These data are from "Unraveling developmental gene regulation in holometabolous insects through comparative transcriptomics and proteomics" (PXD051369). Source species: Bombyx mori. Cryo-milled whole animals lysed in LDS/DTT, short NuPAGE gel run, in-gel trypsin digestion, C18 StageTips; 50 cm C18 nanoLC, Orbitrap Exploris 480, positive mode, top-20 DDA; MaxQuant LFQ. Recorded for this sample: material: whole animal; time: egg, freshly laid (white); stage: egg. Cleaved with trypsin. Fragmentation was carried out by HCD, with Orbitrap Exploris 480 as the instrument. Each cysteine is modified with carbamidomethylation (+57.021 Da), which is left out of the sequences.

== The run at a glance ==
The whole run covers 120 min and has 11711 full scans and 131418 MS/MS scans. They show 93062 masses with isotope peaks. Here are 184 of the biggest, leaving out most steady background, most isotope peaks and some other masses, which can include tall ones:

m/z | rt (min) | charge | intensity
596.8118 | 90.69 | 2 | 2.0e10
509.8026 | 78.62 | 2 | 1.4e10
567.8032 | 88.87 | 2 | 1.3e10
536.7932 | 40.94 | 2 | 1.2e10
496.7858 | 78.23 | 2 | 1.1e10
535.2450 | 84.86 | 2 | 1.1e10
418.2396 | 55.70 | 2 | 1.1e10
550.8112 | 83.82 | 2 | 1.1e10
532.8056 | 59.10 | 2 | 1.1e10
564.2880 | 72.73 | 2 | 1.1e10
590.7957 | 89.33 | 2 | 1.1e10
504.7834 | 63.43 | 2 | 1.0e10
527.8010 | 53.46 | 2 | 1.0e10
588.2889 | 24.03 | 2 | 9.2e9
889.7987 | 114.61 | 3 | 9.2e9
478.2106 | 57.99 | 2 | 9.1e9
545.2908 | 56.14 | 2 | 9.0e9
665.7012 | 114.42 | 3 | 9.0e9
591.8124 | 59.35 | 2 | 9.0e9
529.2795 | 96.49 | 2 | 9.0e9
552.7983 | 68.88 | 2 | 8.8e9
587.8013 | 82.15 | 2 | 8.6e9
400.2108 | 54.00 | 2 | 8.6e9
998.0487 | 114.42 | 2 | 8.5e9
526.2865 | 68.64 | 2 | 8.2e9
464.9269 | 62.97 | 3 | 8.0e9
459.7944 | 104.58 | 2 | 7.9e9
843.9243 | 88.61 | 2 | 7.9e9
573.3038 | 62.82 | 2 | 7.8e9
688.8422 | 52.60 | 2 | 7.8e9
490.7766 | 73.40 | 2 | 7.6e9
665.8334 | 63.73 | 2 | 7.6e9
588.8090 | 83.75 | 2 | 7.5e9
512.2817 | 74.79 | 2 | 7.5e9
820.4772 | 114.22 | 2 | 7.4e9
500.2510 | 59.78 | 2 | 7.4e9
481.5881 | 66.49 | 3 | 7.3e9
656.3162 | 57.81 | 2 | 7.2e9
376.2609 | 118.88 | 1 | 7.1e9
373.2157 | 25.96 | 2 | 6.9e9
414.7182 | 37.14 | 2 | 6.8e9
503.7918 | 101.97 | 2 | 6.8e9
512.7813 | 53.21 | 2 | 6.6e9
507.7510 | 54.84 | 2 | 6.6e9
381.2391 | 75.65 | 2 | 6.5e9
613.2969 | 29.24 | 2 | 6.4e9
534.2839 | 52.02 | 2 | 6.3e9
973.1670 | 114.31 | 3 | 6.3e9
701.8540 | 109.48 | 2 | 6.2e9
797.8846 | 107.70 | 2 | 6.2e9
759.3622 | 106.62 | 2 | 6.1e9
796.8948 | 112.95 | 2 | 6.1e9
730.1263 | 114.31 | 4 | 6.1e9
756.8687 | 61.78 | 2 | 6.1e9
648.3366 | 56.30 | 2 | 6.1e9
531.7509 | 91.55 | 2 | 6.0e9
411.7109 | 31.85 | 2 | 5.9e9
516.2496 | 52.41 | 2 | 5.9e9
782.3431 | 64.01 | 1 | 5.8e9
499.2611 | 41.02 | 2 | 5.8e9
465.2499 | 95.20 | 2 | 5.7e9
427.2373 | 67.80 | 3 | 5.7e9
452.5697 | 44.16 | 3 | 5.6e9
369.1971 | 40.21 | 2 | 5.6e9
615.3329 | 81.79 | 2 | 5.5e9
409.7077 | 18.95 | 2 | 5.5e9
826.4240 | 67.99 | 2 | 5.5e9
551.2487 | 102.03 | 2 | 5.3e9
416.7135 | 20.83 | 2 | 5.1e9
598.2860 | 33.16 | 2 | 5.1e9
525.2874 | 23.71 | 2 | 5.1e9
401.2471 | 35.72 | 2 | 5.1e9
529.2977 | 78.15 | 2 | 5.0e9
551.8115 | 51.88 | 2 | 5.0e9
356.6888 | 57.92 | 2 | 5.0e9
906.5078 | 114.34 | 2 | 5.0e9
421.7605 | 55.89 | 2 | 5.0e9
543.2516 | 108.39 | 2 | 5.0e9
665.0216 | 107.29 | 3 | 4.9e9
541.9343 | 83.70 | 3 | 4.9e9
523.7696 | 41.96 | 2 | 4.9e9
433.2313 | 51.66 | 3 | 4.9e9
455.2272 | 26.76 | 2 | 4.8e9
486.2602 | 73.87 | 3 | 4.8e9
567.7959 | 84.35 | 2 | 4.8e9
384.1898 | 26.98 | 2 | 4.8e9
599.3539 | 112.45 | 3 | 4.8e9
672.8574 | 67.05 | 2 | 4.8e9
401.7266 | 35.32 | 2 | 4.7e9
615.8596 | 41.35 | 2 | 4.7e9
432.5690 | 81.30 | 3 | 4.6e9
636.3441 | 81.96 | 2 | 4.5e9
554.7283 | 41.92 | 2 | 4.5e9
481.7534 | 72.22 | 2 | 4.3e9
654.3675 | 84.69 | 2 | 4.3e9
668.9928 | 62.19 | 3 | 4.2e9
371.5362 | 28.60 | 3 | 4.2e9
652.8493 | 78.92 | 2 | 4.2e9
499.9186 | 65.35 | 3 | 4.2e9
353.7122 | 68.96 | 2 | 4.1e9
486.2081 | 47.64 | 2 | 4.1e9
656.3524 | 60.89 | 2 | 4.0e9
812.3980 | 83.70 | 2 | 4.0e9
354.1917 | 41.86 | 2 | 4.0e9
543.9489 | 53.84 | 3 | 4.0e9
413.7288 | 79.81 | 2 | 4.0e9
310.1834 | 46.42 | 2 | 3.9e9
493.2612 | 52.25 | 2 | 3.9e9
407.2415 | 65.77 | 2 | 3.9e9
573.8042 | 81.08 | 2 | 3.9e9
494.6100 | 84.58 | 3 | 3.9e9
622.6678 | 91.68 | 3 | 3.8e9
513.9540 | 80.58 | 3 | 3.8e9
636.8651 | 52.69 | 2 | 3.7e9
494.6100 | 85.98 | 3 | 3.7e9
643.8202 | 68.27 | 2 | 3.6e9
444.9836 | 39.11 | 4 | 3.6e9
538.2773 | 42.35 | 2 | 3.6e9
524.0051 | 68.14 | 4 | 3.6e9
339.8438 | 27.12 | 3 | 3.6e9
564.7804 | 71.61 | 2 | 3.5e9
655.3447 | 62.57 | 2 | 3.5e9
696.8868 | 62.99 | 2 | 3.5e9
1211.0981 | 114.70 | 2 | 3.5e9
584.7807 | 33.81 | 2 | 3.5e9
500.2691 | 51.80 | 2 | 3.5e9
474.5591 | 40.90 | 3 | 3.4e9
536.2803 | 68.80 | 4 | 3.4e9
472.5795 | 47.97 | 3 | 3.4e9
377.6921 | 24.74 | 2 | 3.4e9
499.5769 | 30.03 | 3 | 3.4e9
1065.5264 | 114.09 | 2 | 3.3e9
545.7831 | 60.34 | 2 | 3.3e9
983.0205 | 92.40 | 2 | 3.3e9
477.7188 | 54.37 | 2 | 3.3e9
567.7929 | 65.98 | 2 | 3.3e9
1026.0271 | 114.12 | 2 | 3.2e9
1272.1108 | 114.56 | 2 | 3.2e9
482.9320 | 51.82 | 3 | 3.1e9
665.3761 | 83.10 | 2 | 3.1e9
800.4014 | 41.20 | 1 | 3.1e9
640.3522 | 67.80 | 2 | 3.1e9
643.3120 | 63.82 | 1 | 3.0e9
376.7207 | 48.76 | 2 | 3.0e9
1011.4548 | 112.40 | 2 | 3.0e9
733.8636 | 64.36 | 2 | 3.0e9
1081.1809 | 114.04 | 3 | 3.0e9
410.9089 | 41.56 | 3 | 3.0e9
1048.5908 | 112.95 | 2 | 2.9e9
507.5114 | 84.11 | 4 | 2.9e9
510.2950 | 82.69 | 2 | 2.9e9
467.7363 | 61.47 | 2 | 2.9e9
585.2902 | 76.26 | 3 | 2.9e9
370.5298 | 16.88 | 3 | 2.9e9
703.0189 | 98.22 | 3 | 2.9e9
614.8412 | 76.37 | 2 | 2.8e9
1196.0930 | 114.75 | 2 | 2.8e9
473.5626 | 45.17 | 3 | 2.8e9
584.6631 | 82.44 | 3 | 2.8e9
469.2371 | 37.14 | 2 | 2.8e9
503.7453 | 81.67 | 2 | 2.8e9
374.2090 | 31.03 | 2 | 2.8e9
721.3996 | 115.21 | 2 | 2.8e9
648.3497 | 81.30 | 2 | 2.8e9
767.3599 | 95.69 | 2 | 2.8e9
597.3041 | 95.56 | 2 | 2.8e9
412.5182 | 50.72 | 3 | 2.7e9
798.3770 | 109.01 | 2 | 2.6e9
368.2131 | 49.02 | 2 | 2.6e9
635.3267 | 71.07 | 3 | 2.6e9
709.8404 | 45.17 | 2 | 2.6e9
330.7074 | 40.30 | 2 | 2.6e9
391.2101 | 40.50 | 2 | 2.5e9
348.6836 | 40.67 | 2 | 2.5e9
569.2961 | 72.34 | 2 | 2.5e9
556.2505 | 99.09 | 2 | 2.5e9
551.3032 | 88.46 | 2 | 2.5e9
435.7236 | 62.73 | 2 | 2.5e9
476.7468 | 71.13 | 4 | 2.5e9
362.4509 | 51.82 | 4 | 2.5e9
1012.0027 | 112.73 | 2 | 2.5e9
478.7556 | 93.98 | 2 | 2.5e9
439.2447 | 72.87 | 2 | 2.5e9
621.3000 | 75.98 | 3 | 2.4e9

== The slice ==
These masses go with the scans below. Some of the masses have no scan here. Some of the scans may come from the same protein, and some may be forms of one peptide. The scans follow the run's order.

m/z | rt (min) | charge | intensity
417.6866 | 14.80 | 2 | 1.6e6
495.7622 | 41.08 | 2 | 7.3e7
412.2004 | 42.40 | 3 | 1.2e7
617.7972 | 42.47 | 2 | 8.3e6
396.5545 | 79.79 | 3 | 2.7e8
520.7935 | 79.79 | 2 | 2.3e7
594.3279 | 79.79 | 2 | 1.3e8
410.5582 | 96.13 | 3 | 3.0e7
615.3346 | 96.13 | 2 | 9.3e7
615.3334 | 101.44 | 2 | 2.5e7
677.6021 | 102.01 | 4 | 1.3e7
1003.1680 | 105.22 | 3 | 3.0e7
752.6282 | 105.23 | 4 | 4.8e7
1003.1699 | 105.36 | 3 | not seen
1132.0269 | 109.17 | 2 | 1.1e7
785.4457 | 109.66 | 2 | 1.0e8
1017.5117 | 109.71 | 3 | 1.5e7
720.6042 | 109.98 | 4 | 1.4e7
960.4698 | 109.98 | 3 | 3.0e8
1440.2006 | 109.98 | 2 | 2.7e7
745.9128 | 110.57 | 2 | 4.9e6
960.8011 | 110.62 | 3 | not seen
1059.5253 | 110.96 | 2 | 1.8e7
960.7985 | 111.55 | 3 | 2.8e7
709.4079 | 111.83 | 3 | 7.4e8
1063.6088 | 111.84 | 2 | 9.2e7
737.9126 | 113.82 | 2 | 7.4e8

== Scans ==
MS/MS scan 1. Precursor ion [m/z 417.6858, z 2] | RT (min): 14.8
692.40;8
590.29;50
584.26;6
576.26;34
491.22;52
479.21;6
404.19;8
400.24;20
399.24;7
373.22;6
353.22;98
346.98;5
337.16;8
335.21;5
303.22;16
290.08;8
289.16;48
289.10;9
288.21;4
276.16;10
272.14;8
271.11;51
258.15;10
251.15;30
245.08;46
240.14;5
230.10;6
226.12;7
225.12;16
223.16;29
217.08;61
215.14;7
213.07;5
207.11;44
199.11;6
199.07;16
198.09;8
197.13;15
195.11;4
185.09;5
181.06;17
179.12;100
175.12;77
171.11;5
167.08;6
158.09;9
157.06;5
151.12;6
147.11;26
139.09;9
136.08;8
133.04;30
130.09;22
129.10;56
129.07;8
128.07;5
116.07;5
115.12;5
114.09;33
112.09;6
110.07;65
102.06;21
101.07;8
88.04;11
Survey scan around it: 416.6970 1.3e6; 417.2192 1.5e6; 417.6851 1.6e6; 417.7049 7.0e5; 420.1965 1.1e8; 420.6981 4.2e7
Labelled peaks:
175.12	y1 +R
289.16	y2 +N
404.19	y3 +D
491.22	y4 +S
590.29	y5 +V
245.08	b2 +DE
158.09	y1-NH3
272.14	y2-NH3
88.04	a1
217.08	a2
102.06	Imm-E
112.09	Imm-R-NH3
Top candidate: DEVSDNR
Reliability: 90%

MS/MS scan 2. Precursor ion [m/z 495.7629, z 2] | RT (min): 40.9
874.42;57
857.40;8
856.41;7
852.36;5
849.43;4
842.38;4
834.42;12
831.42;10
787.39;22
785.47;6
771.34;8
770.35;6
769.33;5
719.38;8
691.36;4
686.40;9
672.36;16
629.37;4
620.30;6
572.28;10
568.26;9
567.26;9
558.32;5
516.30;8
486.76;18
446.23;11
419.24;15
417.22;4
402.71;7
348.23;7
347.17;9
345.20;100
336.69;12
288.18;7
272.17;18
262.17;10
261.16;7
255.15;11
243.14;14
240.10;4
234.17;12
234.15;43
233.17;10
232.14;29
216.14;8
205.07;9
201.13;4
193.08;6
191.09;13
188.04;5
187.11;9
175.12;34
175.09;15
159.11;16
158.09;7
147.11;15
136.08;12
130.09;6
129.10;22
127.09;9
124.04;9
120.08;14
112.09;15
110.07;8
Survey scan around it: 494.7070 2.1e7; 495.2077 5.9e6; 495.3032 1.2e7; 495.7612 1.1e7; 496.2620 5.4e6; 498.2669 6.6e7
Labelled peaks:
175.12	y1 +R
272.17	y2 +P
419.24	y3 +F
288.18	y4 2+ +R
345.20	y5 2+ +N
402.71	y6 2+ +D
446.23	y7 2+ +S
187.11	b2 +VS
572.28	b5 +DNR
158.09	y1-NH3
255.15	y2-NH3
558.32	y4-NH3
672.36	y5-NH3
336.69	y5-NH3 2+
787.39	y6-NH3
874.42	y7-NH3
159.11	a2
486.76	p-H2O 2+
112.09	Imm-R-NH3
120.08	Imm-F
Top candidate: VSDNRFPR
Reliability: 99%

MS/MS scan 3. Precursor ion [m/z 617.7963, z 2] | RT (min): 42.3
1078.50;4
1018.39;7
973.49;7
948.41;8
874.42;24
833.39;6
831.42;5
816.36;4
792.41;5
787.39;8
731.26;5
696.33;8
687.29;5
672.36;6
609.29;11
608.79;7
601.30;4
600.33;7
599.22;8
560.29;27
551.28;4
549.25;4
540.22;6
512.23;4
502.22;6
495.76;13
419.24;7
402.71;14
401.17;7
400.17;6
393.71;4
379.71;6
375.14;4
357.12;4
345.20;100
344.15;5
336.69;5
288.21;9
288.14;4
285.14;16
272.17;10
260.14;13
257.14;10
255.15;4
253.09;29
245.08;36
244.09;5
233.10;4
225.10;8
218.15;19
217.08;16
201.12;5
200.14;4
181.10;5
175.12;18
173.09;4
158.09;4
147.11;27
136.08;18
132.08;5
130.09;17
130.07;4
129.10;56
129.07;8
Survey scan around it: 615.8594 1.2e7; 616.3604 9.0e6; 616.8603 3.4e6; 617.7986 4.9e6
Relative to scan 2, the neutral mass is about 244.07 Da heavier. Shared peaks include scan 2's y1, y2, y3, y5 2+ and y6 2+. Shifted by that mass: that scan's b5 to 816.36 (b7 here).
Labelled peaks:
175.12	y1 +R
272.17	y2 +P
419.24	y3 +F
345.20	y5 2+ +NR
402.71	y6 2+ +D
495.76	y8 2+ +VS
560.29	y9 2+ +E
245.08	b2 +DE
344.15	b3 +V
816.36	b7
158.09	y1-NH3
255.15	y2-NH3
672.36	y5-NH3
336.69	y5-NH3 2+
787.39	y6-NH3
393.71	y6-H2O 2+
874.42	y7-NH3
973.49	y8-NH3
551.28	y9-H2O 2+
400.17	b7-NH3 2+
217.08	a2
608.79	p-H2O 2+
609.29	p-NH3 2+
Top candidate: DEVSDNRFPR
Reliability: 99%

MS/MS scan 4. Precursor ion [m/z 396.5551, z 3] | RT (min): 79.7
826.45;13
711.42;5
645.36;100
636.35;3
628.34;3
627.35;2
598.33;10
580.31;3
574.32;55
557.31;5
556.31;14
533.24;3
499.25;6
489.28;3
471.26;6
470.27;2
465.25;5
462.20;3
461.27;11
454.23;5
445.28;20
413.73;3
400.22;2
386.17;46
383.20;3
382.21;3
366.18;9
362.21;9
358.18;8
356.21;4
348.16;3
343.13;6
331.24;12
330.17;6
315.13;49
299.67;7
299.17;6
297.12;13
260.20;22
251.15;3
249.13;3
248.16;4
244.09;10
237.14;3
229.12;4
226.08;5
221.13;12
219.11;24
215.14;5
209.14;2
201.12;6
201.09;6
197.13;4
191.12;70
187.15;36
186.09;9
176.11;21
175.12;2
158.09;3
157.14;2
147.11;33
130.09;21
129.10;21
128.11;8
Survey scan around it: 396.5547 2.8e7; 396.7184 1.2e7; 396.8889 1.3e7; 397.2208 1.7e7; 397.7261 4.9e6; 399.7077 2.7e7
Labelled peaks:
147.11	y1 +K
248.16	y2 +T
461.27	y4 +VN
598.33	y5 +H
299.67	y5 2+
711.42	y6 +L
356.21	y6 2+
470.27	y8 2+ +LD
249.13	b2 +FT
362.21	b3 +L
826.45	b7
413.73	b7 2+
129.10	y1-H2O
130.09	y1-NH3
221.13	a2
Top candidate: FTLDLHVNTK
Reliability: 99%

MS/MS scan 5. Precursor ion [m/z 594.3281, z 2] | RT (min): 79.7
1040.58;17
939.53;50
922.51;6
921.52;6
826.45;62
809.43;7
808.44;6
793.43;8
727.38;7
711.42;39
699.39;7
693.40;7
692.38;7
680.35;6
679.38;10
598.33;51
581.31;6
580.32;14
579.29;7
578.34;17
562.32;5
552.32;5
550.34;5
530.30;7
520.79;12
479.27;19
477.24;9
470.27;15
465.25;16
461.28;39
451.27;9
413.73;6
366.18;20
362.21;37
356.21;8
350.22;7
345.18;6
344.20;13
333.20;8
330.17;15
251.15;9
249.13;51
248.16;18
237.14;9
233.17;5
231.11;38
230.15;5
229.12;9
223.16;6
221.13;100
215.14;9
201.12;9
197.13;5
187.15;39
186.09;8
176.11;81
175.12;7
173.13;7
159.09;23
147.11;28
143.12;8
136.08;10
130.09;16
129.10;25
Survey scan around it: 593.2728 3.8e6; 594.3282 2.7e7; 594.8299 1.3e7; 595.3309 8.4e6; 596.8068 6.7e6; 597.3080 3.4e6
Same neutral mass as scan 4, at another charge and at about the same time. Shared peaks include that scan's b7 2+, y1, y2, y4, y5, y6, y6 2+ and y8 2+.
Labelled peaks:
147.11	y1 +K
248.16	y2 +T
461.28	y4 +VN
598.33	y5 +H
711.42	y6 +L
356.21	y6 2+
939.53	y8 +LD
470.27	y8 2+
1040.58	y9 +T
520.79	y9 2+
249.13	b2 +FT
362.21	b3 +L
477.24	b4 +D
727.38	b6 +LH
826.45	b7 +V
413.73	b7 2+
129.10	y1-H2O
130.09	y1-NH3
230.15	y2-H2O
345.18	y3-NH3
581.31	y5-NH3
921.52	y8-H2O
922.51	y8-NH3
231.11	b2-H2O
344.20	b3-H2O
808.44	b7-H2O
221.13	a2
187.15	internal TL-CO
197.13	internal TL-H2O
201.12	internal LD-CO
215.14	internal TL
223.16	internal LH-CO
229.12	internal LD
237.14	internal HV
251.15	internal LH
330.17	internal TLD
350.22	internal LHV
366.18	internal DLH
465.25	internal DLHV
479.27	internal LDLH
Top candidate: FTLDLHVNTK
Reliability: 99%

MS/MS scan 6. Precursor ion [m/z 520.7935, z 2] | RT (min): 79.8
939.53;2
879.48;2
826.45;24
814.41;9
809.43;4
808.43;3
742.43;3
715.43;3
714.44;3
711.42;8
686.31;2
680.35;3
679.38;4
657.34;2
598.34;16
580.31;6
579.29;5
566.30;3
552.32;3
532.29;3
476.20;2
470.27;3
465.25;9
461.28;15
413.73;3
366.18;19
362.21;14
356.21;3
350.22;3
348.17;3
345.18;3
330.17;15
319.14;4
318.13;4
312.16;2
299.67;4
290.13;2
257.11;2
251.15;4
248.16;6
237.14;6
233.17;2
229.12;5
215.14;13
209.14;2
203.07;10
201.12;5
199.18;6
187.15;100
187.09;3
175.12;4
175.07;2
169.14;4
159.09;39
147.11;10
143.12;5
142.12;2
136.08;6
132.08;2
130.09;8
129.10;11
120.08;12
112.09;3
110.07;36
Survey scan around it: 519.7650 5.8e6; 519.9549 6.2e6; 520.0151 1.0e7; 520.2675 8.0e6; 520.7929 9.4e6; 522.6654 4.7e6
Compared with scan 5, this peptide measures about 147.07 Da lighter. The two peak together, so the shorter may have broken off the longer in the ion source. The peaks in common include that scan's y1, y2, y4, y5, y6, y6 2+, y8 and y8 2+. Moved by the same mass: that scan's b3 to 215.14 (b2 here), b4 to 330.17 (b3 here), b6 to 580.31 (b5 here), b7 to 679.38 (b6 here).
Labelled peaks:
147.11	y1 +K
248.16	y2 +T
362.21	y3 +N
461.28	y4 +V
598.34	y5 +H
299.67	y5 2+
711.42	y6 +L
356.21	y6 2+
826.45	y7 +D
413.73	y7 2+
939.53	y8 +L
470.27	y8 2+
215.14	b2 +TL
330.17	b3 +D
580.31	b5 +LH
679.38	b6 +V
129.10	y1-H2O
130.09	y1-NH3
345.18	y3-NH3
808.43	y7-H2O
312.16	b3-H2O
187.15	a2
552.32	a5
201.12	internal LD-CO
209.14	internal HV-CO
229.12	internal LD
237.14	internal HV
251.15	internal LH
350.22	internal LHV
366.18	internal DLH
465.25	internal DLHV
110.07	Imm-H
Top candidate: TLDLHVNTK
Reliability: 99%

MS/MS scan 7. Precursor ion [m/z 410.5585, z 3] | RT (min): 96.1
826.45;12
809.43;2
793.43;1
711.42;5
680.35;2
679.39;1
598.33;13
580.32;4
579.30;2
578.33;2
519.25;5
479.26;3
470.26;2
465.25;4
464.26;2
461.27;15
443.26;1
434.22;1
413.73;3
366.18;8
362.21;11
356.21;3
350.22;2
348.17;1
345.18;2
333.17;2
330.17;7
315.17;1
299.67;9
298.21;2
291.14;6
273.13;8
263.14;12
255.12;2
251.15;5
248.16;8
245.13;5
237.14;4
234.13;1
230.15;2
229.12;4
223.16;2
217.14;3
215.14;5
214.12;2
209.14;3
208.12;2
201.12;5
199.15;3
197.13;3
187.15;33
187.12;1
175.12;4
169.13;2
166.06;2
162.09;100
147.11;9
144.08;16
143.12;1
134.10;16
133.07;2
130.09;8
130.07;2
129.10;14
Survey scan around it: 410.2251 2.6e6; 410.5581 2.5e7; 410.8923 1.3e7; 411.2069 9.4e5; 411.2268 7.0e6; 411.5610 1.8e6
Against scan 4, the neutral mass is about 42.01 Da heavier. Recurring here: that scan's y1, y2, y4, y5, y5 2+, y6, y6 2+ and y8 2+. Moved by the same mass: scan 4's b2 to 291.14.
Labelled peaks:
147.11	y1 +K
248.16	y2 +T
362.21	y3 +N
461.27	y4 +V
598.33	y5 +H
299.67	y5 2+
711.42	y6 +L
356.21	y6 2+
826.45	y7 +D
413.73	y7 2+
470.26	y8 2+ +L
291.14	b2 +[+42.0106]-FT
519.25	b4 +LD
129.10	y1-H2O
130.09	y1-NH3
230.15	y2-H2O
345.18	y3-NH3
443.26	y4-H2O
809.43	y7-NH3
273.13	b2-H2O
162.09	a1
263.14	a2
187.15	internal TL-CO
197.13	internal TL-H2O
201.12	internal LD-CO
209.14	internal HV-CO
214.12	internal VN
215.14	internal TL
223.16	internal LH-CO
229.12	internal LD
237.14	internal HV
251.15	internal LH
315.17	internal VNT
330.17	internal TLD
350.22	internal LHV
366.18	internal DLH
464.26	internal LHVN
465.25	internal DLHV
479.26	internal LDLH
Top candidate: [+42.0106]-FTLDLHVNTK
Reliability: 85%
Other possibilities: other (15%)

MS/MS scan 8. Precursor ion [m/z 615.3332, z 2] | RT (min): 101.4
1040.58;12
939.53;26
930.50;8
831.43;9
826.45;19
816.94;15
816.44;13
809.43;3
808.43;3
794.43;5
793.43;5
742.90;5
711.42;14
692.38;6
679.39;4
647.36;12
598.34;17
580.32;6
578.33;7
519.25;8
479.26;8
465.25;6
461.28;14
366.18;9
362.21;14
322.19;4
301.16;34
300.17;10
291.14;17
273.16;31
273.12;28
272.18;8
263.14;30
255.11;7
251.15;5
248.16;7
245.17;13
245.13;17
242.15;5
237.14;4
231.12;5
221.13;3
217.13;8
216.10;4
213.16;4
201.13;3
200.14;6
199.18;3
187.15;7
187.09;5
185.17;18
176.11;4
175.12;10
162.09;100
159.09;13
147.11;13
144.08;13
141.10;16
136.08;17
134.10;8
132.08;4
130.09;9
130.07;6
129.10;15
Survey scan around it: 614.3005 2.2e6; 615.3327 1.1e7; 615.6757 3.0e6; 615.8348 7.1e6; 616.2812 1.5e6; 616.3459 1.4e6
Same neutral mass as scan 7, at another charge, but 5 min later. Recurring here: that scan's b4, y1, y2, y3, y4, y5, y6 and y7.
Labelled peaks:
147.11	y1 +K
248.16	y2 +T
362.21	y3 +N
461.28	y4 +V
598.34	y5 +H
711.42	y6 +L
826.45	y7 +D
939.53	y8 +L
1040.58	y9 +T
291.14	b2 +[+42.0106]-FT
519.25	b4 +LD
129.10	y1-H2O
130.09	y1-NH3
808.43	y7-H2O
809.43	y7-NH3
273.12	b2-H2O
162.09	a1
263.14	a2
216.10	internal NT
237.14	internal HV
251.15	internal LH
366.18	internal DLH
465.25	internal DLHV
479.26	internal LDLH
Top candidate: [+42.0106]-FTLDLHVNTK
Reliability: 90%

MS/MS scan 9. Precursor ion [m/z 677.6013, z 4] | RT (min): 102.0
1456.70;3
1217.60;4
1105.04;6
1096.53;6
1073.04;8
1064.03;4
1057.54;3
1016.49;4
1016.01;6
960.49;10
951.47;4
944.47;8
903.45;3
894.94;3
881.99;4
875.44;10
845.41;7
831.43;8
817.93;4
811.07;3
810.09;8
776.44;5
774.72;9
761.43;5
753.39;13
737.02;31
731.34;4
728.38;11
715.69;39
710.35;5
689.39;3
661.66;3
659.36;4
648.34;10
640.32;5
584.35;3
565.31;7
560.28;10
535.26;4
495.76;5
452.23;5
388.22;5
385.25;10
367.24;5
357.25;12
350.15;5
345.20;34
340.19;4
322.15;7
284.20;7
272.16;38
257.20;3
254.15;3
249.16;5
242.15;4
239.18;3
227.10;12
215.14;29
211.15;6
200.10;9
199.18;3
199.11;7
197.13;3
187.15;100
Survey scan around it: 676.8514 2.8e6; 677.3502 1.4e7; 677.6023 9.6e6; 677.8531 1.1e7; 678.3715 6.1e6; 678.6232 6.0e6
Labelled peaks:
689.39	y5
345.20	y5 2+
495.76	y8 2+ +VSD
560.28	y9 2+ +E
661.66	y16 3+
1105.04	y18 2+ +PE
737.02	y18 3+
774.72	y19 3+ +L
215.14	b2 +TL
272.16	b3 +G
385.25	b4 +I
1096.53	y18-NH3 2+
197.13	b2-H2O
254.15	b3-H2O
367.24	b4-H2O
187.15	a2
357.25	a4
199.11	internal PE-CO
211.15	internal LP
227.10	internal PE
284.20	internal LGI
340.19	internal LPE
Top candidate: TLGILPEIGFQM[+15.9949]RDEVSDNRFPR via the M+1 peak
Reliability: 85%
Other possibilities: TLGILP[+15.9949]EIGFQMRDEVSDNRFPR via the M+1 peak (5%)
Positional isomers that this scan does not fully resolve.

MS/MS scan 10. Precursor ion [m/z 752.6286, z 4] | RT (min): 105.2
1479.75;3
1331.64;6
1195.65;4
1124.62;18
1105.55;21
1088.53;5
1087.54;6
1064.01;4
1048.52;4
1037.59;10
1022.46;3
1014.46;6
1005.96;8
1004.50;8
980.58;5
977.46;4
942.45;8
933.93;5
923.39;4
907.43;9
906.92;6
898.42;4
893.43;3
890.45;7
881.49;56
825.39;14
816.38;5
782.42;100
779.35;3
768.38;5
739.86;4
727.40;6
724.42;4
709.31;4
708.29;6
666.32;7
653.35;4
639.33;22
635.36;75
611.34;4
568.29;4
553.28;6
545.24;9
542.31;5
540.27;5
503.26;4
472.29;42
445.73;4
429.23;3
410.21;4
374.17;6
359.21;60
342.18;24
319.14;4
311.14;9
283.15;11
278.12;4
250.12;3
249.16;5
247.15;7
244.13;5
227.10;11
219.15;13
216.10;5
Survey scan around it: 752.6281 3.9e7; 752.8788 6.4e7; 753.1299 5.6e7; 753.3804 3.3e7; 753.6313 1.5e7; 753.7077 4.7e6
Labelled peaks:
359.21	y3 +PSR
472.29	y4 +L
635.36	y5 +Y
782.42	y6 +F
881.49	y7 +V
980.58	y8 +V
1037.59	y9 +G
1124.62	y10 +S
1195.65	y11 +A
429.23	b3 +KYH
542.31	b4 +L
727.40	b6 +NA
890.45	b7 +Y
445.73	b7 2+
1004.50	b8 +N
1105.55	b9 +T
553.28	b9 2+
1331.64	b11 +PE
666.32	b11 2+
739.86	b12 2+ +F
768.38	b13 2+ +G
825.39	b14 2+ +N
906.92	b15 2+ +Y
942.45	b16 2+ +A
1014.46	b18 2+ +SG
1064.01	b19 2+ +V
342.18	y3-NH3
639.33	b5-NH3
1087.54	b9-H2O
1088.53	b9-NH3
816.38	b14-H2O 2+
898.42	b15-NH3 2+
933.93	b16-NH3 2+
1005.96	b18-NH3 2+
216.10	internal NT
219.15	internal VF-CO
227.10	internal PE
244.13	internal SGV
247.15	internal VF
250.12	internal YN-CO
278.12	internal YN
283.15	internal FY-CO
311.14	internal FY
319.14	internal FGN
374.17	internal PEF
410.21	internal VFY
545.24	internal PEFGN
Top candidate: KYHLNAYNTPEFGNYASGVVFYLPSR
Reliability: 99%

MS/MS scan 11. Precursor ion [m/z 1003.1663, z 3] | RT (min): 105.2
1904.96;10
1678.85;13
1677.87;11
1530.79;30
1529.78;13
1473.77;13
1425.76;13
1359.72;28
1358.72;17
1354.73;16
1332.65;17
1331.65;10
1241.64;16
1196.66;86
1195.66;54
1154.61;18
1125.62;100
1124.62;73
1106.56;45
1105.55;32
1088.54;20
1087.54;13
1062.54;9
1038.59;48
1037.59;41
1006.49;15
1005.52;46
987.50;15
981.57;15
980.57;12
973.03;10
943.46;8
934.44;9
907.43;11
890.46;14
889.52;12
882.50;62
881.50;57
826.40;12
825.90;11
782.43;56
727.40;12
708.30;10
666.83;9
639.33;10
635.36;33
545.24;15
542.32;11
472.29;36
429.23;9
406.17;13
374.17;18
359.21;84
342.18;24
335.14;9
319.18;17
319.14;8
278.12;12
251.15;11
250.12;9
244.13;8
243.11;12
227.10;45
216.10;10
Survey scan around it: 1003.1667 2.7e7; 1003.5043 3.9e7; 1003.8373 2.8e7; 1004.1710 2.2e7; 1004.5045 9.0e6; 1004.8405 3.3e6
Same neutral mass as scan 10, at another charge and at about the same time. Recurring here: scan 10's y4, y5, y6, y7, y8, y9, y10 and y11.
Labelled peaks:
359.21	y3 +PSR
472.29	y4 +L
635.36	y5 +Y
782.43	y6 +F
881.50	y7 +V
980.57	y8 +V
1037.59	y9 +G
1124.62	y10 +S
1195.66	y11 +A
1358.72	y12 +Y
1529.78	y14 +GN
429.23	b3 +KYH
542.32	b4 +L
727.40	b6 +NA
890.46	b7 +Y
1105.55	b9 +NT
1331.65	b11 +PE
342.18	y3-NH3
639.33	b5-NH3
1087.54	b9-H2O
216.10	internal NT
227.10	internal PE
244.13	internal SGV
250.12	internal YN-CO
251.15	internal HL
278.12	internal YN
319.14	internal FGN
335.14	internal GNY
374.17	internal PEF
406.17	internal GNYA
545.24	internal PEFGN
708.30	internal PEFGNY
882.50	y7 isotope
1038.59	y9 isotope
1125.62	y10 isotope
Top candidate: KYHLNAYNTPEFGNYASGVVFYLPSR
Reliability: 99%

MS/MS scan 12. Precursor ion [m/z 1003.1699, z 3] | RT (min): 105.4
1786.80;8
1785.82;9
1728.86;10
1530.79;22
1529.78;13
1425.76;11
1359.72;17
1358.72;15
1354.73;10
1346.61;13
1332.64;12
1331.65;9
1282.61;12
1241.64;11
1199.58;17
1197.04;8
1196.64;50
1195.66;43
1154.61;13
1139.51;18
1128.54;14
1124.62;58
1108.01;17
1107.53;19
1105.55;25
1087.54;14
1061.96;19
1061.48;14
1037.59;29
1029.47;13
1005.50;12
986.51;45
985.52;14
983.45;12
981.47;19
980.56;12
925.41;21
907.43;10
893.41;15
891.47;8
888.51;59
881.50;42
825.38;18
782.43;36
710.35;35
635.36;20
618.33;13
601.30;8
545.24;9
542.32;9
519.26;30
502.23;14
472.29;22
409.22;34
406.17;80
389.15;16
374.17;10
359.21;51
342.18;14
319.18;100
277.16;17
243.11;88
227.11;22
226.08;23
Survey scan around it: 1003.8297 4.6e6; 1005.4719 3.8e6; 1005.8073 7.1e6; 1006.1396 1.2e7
Same neutral mass as scan 10, at another charge and at about the same time. Recurring here: scan 10's y4, y5, y6, y7, y8, y9, y10 and y11.
Labelled peaks:
359.21	y3 +PSR
472.29	y4 +L
635.36	y5 +Y
782.43	y6 +F
881.50	y7 +V
980.56	y8 +V
1037.59	y9 +G
1124.62	y10 +S
1195.66	y11 +A
1358.72	y12 +Y
1529.78	y14 +GN
542.32	b4
1105.55	b9
1331.65	b11 +PE
342.18	y3-NH3
618.33	y5-NH3
1087.54	b9-H2O
374.17	internal PEF
406.17	internal GNYA
545.24	internal PEFGN
1332.64	b11 isotope
1359.72	y12 isotope
1530.79	y14 isotope
Top candidate: KYHLNAYNTPEFGNYASGVVFYLPSR
Reliability: 99%

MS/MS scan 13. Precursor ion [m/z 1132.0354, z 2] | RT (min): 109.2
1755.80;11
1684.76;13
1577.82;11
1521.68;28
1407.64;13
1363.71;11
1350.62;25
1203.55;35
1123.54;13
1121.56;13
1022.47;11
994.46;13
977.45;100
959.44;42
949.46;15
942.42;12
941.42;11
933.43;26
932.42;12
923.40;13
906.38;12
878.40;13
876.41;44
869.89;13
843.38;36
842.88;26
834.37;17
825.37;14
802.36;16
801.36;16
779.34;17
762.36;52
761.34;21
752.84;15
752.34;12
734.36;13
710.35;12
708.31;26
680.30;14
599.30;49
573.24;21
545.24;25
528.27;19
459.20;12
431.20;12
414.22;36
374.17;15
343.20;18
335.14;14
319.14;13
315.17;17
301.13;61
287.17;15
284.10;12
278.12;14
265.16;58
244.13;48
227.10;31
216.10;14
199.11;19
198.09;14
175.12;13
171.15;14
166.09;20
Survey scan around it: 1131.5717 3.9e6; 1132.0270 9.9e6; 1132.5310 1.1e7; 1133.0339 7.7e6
Labelled peaks:
166.09	y1 +F
265.16	y2 +V
301.13	b2 +YH
414.22	b3 +L
599.30	b5 +NA
762.36	b6 +Y
876.41	b7 +N
977.45	b8 +T
1203.55	b10 +PE
1350.62	b11 +F
1407.64	b12 +G
1521.68	b13 +N
761.34	b13 2+
1684.76	b14 +Y
842.88	b14 2+
1755.80	b15 +A
878.40	b15 2+
959.44	b8-H2O
752.34	b13-H2O 2+
752.84	b13-NH3 2+
834.37	b14-NH3 2+
941.42	b17-H2O 2+
734.36	a6
949.46	a8
198.09	internal NT-H2O
199.11	internal TP
216.10	internal NT
227.10	internal PE
244.13	internal SGV
278.12	internal YN
315.17	internal ASGV
319.14	internal FGN
335.14	internal GNY
343.20	internal SGVV
374.17	internal PEF
545.24	internal PEFGN
708.31	internal PEFGNY
843.38	b14 2+ isotope
Top candidate: YHLNAYNTPEFGNYASGVVF
Reliability: 99%

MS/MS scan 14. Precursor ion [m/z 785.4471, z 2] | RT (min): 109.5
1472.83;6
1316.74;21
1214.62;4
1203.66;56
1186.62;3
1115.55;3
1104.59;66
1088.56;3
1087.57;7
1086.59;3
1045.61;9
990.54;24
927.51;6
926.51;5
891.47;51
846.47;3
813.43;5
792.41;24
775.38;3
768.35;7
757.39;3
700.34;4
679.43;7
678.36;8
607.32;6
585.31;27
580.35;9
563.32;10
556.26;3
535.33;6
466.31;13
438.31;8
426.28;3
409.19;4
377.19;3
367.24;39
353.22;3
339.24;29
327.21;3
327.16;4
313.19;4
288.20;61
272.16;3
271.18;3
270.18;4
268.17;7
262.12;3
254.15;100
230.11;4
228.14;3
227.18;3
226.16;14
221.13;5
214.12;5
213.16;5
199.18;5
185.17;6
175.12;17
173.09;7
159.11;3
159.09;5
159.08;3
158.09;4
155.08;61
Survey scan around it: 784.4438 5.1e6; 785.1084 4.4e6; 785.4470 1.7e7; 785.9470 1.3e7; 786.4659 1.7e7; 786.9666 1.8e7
Labelled peaks:
175.12	y1 +R
288.20	y2 +L
607.32	y5 +GFD
678.36	y6 +A
792.41	y7 +N
891.47	y8 +V
990.54	y9 +V
1104.59	y10 +N
1203.66	y11 +V
1316.74	y12 +I
1472.83	y14 +GV
155.08	b2 +PG
254.15	b3 +V
367.24	b4 +I
466.31	b5 +V
580.35	b6 +N
158.09	y1-NH3
271.18	y2-NH3
775.38	y7-NH3
1186.62	y11-NH3
563.32	b6-NH3
226.16	a3
339.24	a4
438.31	a5
185.17	internal VI-CO
213.16	internal VI
214.12	internal VN
270.18	internal GVI
313.19	internal VNV
327.21	internal IVN
Top candidate: PGVIVNVVNAGFDLR
Reliability: 99%

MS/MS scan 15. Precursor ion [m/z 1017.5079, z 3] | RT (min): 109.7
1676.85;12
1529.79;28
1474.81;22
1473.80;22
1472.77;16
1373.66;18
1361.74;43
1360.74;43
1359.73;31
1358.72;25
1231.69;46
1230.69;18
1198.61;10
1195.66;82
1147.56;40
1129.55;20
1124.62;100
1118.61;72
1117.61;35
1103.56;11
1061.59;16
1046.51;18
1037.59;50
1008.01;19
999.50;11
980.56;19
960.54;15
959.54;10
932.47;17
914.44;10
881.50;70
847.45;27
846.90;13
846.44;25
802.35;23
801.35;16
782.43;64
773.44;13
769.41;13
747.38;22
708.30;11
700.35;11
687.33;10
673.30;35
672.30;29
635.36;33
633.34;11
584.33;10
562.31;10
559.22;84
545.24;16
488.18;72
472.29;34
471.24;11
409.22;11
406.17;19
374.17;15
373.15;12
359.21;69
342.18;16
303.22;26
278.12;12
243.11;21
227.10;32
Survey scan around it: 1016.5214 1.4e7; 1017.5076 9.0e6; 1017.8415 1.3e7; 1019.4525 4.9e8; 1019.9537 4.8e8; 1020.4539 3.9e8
Compared with scan 12, the neutral mass is about 43.01 Da heavier. Shared peaks include scan 12's y6, y7, y8, y9, y10, y11, y12 and y14.
Labelled peaks:
359.21	y3 +PSR
472.29	y4 +L
635.36	y5 +Y
782.43	y6 +F
881.50	y7 +V
980.56	y8 +V
1037.59	y9 +G
1124.62	y10 +S
1195.66	y11 +A
1358.72	y12 +Y
1472.77	y13 +N
1529.79	y14 +G
1676.85	y15 +F
846.90	b14 2+
342.18	y3-NH3
374.17	internal PEF
406.17	internal GNYA
545.24	internal PEFGN
708.30	internal PEFGNY
1359.73	y12 isotope
1360.74	y12 2nd isotope
1361.74	y12 3rd isotope
Top candidate: [+43.0058]-KYHLNAYNTPEFGNYASGVVFYLPSR
Reliability: 65%
Other possibilities: other (35%)

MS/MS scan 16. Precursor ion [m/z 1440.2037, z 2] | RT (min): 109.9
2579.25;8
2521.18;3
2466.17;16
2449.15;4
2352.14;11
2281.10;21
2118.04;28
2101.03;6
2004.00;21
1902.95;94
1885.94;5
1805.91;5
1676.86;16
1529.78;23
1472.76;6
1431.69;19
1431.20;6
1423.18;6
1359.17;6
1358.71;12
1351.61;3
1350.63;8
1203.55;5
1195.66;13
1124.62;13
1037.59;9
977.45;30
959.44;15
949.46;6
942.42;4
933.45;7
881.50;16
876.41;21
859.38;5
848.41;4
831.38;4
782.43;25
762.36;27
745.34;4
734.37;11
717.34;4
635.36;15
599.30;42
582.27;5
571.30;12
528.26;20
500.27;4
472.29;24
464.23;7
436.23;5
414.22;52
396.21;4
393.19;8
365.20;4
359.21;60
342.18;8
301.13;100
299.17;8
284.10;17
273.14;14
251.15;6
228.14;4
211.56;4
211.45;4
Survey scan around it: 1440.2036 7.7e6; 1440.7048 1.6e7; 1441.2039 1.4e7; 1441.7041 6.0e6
Compared with scan 11, this peptide measures about 128.08 Da lighter. Shared peaks include that scan's y4, y5, y6, y7, y9, y10, y11 and y14. Moved by the same mass: that scan's b6 to 599.30 (b5 here), b7 to 762.36 (b6 here), b9 to 977.45 (b8 here), b11 to 1203.55 (b10 here).
Labelled peaks:
359.21	y3 +PSR
472.29	y4 +L
635.36	y5 +Y
782.43	y6 +F
881.50	y7 +V
1037.59	y9 +GV
1124.62	y10 +S
1195.66	y11 +A
1472.76	y13 +NY
1529.78	y14 +G
1676.86	y15 +F
1805.91	y16 +E
1902.95	y17 +P
2004.00	y18 +T
2118.04	y19 +N
2281.10	y20 +Y
2352.14	y21 +A
2466.17	y22 +N
2579.25	y23 +L
301.13	b2 +YH
414.22	b3 +L
528.26	b4 +N
599.30	b5 +A
762.36	b6 +Y
876.41	b7 +N
977.45	b8 +T
1203.55	b10 +PE
1350.63	b11 +F
2521.18	b22
342.18	y3-NH3
1885.94	y17-NH3
2101.03	y19-NH3
2449.15	y22-NH3
396.21	b3-H2O
582.27	b5-NH3
745.34	b6-NH3
859.38	b7-NH3
959.44	b8-H2O
273.14	a2
500.27	a4
571.30	a5
734.37	a6
848.41	a7
949.46	a8
1431.20	p-H2O 2+
1431.69	p-NH3 2+
228.14	internal LN
251.15	internal HL
299.17	internal LNA
365.20	internal HLN
436.23	internal HLNA
Top candidate: YHLNAYNTPEFGNYASGVVFYLPSR
Reliability: 99%

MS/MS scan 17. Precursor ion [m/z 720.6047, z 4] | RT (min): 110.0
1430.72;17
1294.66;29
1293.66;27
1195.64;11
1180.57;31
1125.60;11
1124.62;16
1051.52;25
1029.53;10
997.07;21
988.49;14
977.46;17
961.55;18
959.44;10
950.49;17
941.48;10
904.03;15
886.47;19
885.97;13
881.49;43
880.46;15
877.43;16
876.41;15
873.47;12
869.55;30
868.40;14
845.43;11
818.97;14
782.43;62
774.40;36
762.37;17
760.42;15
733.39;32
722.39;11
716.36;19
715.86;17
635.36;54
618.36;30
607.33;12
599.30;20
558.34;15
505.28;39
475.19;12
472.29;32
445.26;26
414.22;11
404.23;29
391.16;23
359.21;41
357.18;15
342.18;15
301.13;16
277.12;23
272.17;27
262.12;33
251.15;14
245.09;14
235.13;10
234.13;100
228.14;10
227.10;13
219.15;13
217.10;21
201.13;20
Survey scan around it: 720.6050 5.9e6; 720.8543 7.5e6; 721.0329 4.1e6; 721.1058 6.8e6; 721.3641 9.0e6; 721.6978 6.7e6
Same neutral mass as scan 16, in a different charge state and at about the same time. Shared peaks include scan 16's b7, b8, y3, y4, y5, y6, y7 and y10.
Labelled peaks:
359.21	y3 +PSR
472.29	y4 +L
635.36	y5 +Y
782.43	y6 +F
881.49	y7 +V
1124.62	y10 +SGV
301.13	b2 +YH
414.22	b3 +L
599.30	b5 +NA
762.37	b6 +Y
876.41	b7 +N
977.46	b8 +T
342.18	y3-NH3
228.14	y4-NH3 2+
959.44	b8-H2O
Top candidate: YHLNAYNTPEFGNYASGVVFYLPSR
Reliability: 99%
Likely also present: NFELNIHLEGNFDLTGATR (3+), giving b2 262.12, b3 391.16, y4 404.23, y5 505.28, y6 618.36, y7 733.39, y8 880.46, y10 1051.52, y11 1180.57, y12 1293.66, y13 1430.72

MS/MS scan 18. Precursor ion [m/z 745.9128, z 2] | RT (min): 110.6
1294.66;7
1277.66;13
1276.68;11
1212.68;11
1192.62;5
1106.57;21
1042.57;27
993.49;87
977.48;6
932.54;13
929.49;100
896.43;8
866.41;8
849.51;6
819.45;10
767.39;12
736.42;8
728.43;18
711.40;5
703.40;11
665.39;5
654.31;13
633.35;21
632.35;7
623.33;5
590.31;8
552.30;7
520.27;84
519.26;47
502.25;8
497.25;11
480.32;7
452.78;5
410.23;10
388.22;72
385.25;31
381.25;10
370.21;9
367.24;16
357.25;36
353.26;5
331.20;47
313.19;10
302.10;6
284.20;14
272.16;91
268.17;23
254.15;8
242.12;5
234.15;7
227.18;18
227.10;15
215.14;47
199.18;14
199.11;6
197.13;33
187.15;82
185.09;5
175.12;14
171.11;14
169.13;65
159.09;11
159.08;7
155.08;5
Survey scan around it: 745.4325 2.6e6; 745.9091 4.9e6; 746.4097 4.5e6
Labelled peaks:
175.12	y1 +R
654.31	y5
767.39	y6 +I
896.43	y7 +E
993.49	y8 +P
497.25	y8 2+
1106.57	y9 +L
1276.68	y11 +GI
215.14	b2 +TL
272.16	b3 +G
385.25	b4 +I
590.31	y5-CH4SO
703.40	y6-CH4SO
929.49	y8-CH4SO
1042.57	y9-CH4SO
1212.68	y11-CH4SO
197.13	b2-H2O
254.15	b3-H2O
367.24	b4-H2O
480.32	b5-H2O
187.15	a2
357.25	a4
284.20	internal LGI
381.25	internal GILP
Top candidate: TLGILPEIGFQM[+15.9949]R
Reliability: 99%

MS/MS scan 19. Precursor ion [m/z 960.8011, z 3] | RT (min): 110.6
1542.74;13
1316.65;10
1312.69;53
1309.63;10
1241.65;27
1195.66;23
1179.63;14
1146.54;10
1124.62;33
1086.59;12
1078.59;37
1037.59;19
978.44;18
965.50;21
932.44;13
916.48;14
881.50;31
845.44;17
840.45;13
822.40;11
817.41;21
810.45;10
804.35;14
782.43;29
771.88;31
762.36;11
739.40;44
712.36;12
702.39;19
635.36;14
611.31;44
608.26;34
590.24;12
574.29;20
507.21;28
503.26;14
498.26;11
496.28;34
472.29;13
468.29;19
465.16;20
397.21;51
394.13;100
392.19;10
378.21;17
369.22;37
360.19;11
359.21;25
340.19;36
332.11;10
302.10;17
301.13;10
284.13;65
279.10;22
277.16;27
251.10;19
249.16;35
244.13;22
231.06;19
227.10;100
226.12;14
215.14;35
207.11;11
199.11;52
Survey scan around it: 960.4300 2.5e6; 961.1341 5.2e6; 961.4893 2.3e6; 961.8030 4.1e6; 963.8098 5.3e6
Against scan 16, the neutral mass is about 0.99 Da heavier. Recurring here: that scan's y3, y4, y5, y6, y7, y9, y10 and y11. Moved by the same mass: that scan's b8 to 978.44.
Labelled peaks:
359.21	y3 +PSR
472.29	y4 +L
635.36	y5 +Y
782.43	y6 +F
881.50	y7 +V
1037.59	y9 +GV
1124.62	y10 +S
1195.66	y11 +A
301.13	b2 +YH
762.36	b6
978.44	b8 +N[+0.9840]T
Top candidate: YHLNAYN[+0.9840]TPEFGNYASGVVFYLPSR
Reliability: 75%
Other possibilities: YHLN[+0.9840]AYNTPEFGNYASGVVFYLPSR (5%); other (20%)
Positional isomers that this scan does not fully resolve.

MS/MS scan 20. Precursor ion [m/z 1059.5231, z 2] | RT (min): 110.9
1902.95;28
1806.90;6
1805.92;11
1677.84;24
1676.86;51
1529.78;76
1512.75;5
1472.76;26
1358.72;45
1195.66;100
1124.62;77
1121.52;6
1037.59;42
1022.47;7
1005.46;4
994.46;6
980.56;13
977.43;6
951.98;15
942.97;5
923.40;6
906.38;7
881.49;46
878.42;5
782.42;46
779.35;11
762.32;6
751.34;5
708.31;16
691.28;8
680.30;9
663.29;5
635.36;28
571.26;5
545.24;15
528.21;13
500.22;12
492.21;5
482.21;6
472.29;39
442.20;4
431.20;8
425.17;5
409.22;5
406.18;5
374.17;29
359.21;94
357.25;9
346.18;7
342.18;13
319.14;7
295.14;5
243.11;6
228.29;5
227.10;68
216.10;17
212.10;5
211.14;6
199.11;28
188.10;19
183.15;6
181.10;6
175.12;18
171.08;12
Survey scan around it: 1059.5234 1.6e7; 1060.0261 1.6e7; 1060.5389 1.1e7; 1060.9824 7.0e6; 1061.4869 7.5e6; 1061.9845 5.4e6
Against scan 17, the neutral mass is about 761.36 Da lighter. Recurring here: that scan's y3, y4, y5, y6, y7 and y10. Shifted by that mass: scan 17's b8 to 216.10 (b2 here).
Labelled peaks:
175.12	y1 +R
359.21	y3 +PS
472.29	y4 +L
635.36	y5 +Y
782.42	y6 +F
881.49	y7 +V
980.56	y8 +V
1037.59	y9 +G
1124.62	y10 +S
1195.66	y11 +A
1358.72	y12 +Y
1472.76	y13 +N
1529.78	y14 +G
1676.86	y15 +F
1902.95	y17 +PE
951.98	y17 2+
216.10	b2 +NT
442.20	b4 +PE
923.40	b8
342.18	y3-NH3
1512.75	y14-NH3
942.97	y17-H2O 2+
295.14	b3-H2O
425.17	b4-NH3
571.26	b5-H2O
906.38	b8-NH3
188.10	a2
181.10	internal TP-H2O
183.15	internal LP-CO
199.11	internal TP
211.14	internal LP
227.10	internal PE
319.14	internal FGN
374.17	internal PEF
406.18	internal GNYA
431.20	internal PEFG
482.21	internal FGNY
545.24	internal PEFGN
708.31	internal PEFGNY
Top candidate: NTPEFGNYASGVVFYLPSR
Reliability: 99%

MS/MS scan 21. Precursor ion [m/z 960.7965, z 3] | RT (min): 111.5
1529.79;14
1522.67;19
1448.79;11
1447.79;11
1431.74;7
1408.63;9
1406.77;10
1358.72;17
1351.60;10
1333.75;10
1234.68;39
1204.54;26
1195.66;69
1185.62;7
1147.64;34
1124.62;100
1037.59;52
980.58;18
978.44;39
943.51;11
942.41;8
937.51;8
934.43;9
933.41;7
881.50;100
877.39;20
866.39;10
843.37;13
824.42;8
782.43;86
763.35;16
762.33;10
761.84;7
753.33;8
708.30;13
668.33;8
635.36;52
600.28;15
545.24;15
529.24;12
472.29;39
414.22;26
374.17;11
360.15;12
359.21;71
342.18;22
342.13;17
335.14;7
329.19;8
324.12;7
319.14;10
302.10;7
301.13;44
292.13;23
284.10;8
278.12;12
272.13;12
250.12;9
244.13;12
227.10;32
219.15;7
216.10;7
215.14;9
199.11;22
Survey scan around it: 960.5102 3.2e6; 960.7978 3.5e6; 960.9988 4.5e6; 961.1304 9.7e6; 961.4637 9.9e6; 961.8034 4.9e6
Relative to scan 16, this peptide measures about 0.97 Da heavier. Shared peaks include scan 16's y4, y5, y6, y7, y9, y10, y11 and y14. Shifted by that mass: that scan's b4 to 529.24, b5 to 600.28, b6 to 763.35, b7 to 877.39, b8 to 978.44.
Labelled peaks:
359.21	y3 +PSR
472.29	y4 +L
635.36	y5 +Y
782.43	y6 +F
881.50	y7 +V
1037.59	y9 +GV
1124.62	y10 +S
1195.66	y11 +A
1358.72	y12 +Y
1529.79	y14 +GN
301.13	b2 +YH
414.22	b3 +L
529.24	b4 +N[+0.9840]
600.28	b5 +A
763.35	b6 +Y
877.39	b7 +N
978.44	b8 +T
1204.54	b10 +PE
1351.60	b11 +F
1408.63	b12 +G
1522.67	b13 +N
761.84	b13 2+
843.37	b14 2+ +Y
342.18	y3-NH3
292.13	b5-NH3 2+
753.33	b13-NH3 2+
942.41	b17-NH3 2+
199.11	internal TP
216.10	internal NT
227.10	internal PE
244.13	internal SGV
250.12	internal YN-CO
278.12	internal YN
319.14	internal FGN
335.14	internal GNY
374.17	internal PEF
545.24	internal PEFGN
708.30	internal PEFGNY
Top candidate: YHLN[+0.9840]AYNTPEFGNYASGVVFYLPSR
Reliability: 99%

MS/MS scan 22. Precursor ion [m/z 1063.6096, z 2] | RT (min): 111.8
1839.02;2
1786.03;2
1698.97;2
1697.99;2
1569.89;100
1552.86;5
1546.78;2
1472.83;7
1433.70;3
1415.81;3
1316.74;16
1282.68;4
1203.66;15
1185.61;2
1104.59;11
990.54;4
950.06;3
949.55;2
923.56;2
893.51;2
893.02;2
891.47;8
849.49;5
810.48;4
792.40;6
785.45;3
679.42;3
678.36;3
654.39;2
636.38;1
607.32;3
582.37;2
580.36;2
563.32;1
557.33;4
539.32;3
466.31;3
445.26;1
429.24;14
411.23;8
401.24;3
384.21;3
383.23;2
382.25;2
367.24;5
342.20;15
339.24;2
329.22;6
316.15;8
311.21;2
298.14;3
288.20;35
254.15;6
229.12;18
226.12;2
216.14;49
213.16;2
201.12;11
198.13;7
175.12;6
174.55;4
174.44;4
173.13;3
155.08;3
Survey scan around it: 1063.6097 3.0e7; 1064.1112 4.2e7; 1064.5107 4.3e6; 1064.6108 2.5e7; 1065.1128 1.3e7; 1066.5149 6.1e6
Relative to scan 14, this peptide measures about 556.32 Da heavier. The peaks in common include that scan's y6, y7, y8, y9, y10, y11, y12 and y14. Shifted by that mass: scan 14's b3 to 810.48 (b8 here), b4 to 923.56 (b9 here).
Labelled peaks:
175.12	y1 +R
288.20	y2 +L
607.32	y5 +GFD
678.36	y6 +A
792.40	y7 +N
891.47	y8 +V
990.54	y9 +V
1104.59	y10 +N
1203.66	y11 +V
1316.74	y12 +I
1415.81	y13 +V
1472.83	y14 +G
1569.89	y15 +P
785.45	y15 2+
1697.99	y16 +K
849.49	y16 2+
893.02	y17 2+ +S
949.55	y18 2+ +L
229.12	b2 +ID
342.20	b3 +L
429.24	b4 +S
557.33	b5 +K
654.39	b6 +P
810.48	b8 +GV
923.56	b9 +I
1839.02	b18
1552.86	y15-NH3
411.23	b4-H2O
539.32	b5-H2O
636.38	b6-H2O
201.12	a2
401.24	a4
155.08	internal PG
198.13	internal SK-H2O
213.16	internal VI
216.14	internal SK
254.15	internal PGV
298.14	internal DLS-H2O
311.21	internal LSK-H2O
316.15	internal DLS
329.22	internal LSK
367.24	internal PGVI
382.25	internal KPGV
466.31	internal PGVIV
893.51	y17 2+ isotope
950.06	y18 2+ isotope
Top candidate: IDLSKPGVIVNVVNAGFDLR
Reliability: 99%

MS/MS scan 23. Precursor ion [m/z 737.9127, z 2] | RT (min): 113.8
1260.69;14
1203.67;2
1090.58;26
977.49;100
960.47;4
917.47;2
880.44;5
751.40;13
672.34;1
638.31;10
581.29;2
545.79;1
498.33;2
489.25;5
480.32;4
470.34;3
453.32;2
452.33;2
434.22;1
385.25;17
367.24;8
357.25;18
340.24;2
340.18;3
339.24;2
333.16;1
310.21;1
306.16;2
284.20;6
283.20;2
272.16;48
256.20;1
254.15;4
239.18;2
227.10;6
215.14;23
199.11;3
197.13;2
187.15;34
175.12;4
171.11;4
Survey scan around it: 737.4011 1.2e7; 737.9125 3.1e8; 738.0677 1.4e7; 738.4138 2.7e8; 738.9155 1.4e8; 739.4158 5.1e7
Against scan 18, the neutral mass is about 16.00 Da lighter. Shared peaks include scan 18's b2, b3, b4 and y1. Shifted by that mass, divided by the ion's charge: scan 18's y5 to 638.31, y6 to 751.40, y7 to 880.44, y8 to 977.49, y8 2+ to 489.25.
Labelled peaks:
175.12	y1 +R
306.16	y2 +M
434.22	y3 +Q
581.29	y4 +F
638.31	y5 +G
751.40	y6 +I
880.44	y7 +E
977.49	y8 +P
489.25	y8 2+
1090.58	y9 +L
545.79	y9 2+
1203.67	y10 +I
1260.69	y11 +G
215.14	b2 +TL
272.16	b3 +G
385.25	b4 +I
498.33	b5 +L
960.47	y8-NH3
197.13	b2-H2O
254.15	b3-H2O
367.24	b4-H2O
480.32	b5-H2O
187.15	a2
357.25	a4
470.34	a5
171.11	internal LG
199.11	internal PE-CO
227.10	internal PE
284.20	internal LGI
333.16	internal GFQ
672.34	internal PEIGFQ
Top candidate: TLGILPEIGFQMR
Reliability: 99%

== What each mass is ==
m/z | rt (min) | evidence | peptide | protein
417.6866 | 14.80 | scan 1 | DEVSDNR | Apolipophorins (A0A8R2AKU9)
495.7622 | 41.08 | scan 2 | VSDNRFPR | Apolipophorins (A0A8R2AKU9)
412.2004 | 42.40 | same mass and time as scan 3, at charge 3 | DEVSDNRFPR | Apolipophorins (A0A8R2AKU9)
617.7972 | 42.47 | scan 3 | DEVSDNRFPR | Apolipophorins (A0A8R2AKU9)
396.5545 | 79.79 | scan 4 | FTLDLHVNTK | Apolipophorins (A0A8R2AKU9)
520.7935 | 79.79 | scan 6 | TLDLHVNTK | Apolipophorins (A0A8R2AKU9)
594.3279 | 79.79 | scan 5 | FTLDLHVNTK | Apolipophorins (A0A8R2AKU9)
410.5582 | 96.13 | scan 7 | [+42.0106]-FTLDLHVNTK | Apolipophorins (A0A8R2AKU9)
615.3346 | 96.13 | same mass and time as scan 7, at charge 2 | [+42.0106]-FTLDLHVNTK | Apolipophorins (A0A8R2AKU9)
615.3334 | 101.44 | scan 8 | [+42.0106]-FTLDLHVNTK | Apolipophorins (A0A8R2AKU9)
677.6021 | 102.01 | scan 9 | TLGILPEIGFQM[+15.9949]RDEVSDNRFPR via the M+1 peak (site uncertain) | Apolipophorins (A0A8R2AKU9)
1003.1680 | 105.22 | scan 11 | KYHLNAYNTPEFGNYASGVVFYLPSR | Apolipophorins (A0A8R2AKU9)
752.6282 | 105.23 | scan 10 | KYHLNAYNTPEFGNYASGVVFYLPSR | Apolipophorins (A0A8R2AKU9)
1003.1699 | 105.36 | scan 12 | KYHLNAYNTPEFGNYASGVVFYLPSR | Apolipophorins (A0A8R2AKU9)
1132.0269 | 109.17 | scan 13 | YHLNAYNTPEFGNYASGVVF | Apolipophorins (A0A8R2AKU9)
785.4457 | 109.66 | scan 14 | PGVIVNVVNAGFDLR | Apolipophorins (A0A8R2AKU9)
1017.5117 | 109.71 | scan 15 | [+43.0058]-KYHLNAYNTPEFGNYASGVVFYLPSR (uncertain) | Apolipophorins (A0A8R2AKU9), if the peptide is right
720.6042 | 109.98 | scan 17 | YHLNAYNTPEFGNYASGVVFYLPSR | Apolipophorins (A0A8R2AKU9)
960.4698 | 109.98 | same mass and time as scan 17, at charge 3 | YHLNAYNTPEFGNYASGVVFYLPSR | Apolipophorins (A0A8R2AKU9)
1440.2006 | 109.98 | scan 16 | YHLNAYNTPEFGNYASGVVFYLPSR | Apolipophorins (A0A8R2AKU9)
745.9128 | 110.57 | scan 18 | TLGILPEIGFQM[+15.9949]R | Apolipophorins (A0A8R2AKU9)
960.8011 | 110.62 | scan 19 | YHLNAYN[+0.9840]TPEFGNYASGVVFYLPSR (site uncertain) | Apolipophorins (A0A8R2AKU9)
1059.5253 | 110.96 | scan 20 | NTPEFGNYASGVVFYLPSR | Apolipophorins (A0A8R2AKU9)
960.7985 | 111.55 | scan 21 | YHLN[+0.9840]AYNTPEFGNYASGVVFYLPSR | Apolipophorins (A0A8R2AKU9)
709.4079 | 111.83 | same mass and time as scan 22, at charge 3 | IDLSKPGVIVNVVNAGFDLR | Apolipophorins (A0A8R2AKU9)
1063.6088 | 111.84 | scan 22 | IDLSKPGVIVNVVNAGFDLR | Apolipophorins (A0A8R2AKU9)
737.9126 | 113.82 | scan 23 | TLGILPEIGFQMR | Apolipophorins (A0A8R2AKU9)

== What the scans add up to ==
- Scans 1, 2, 3, 4, 5, 6, 7, 8, 9, 10, 11, 12, 13, 14, 16, 17, 18, 19, 20, 21, 22 and 23: 13 peptides of Apolipophorins (A0A8R2AKU9). These scans cover residues 2073-2125 and 2128-2153 of its 3314 residues. Scan 15 may belong here too.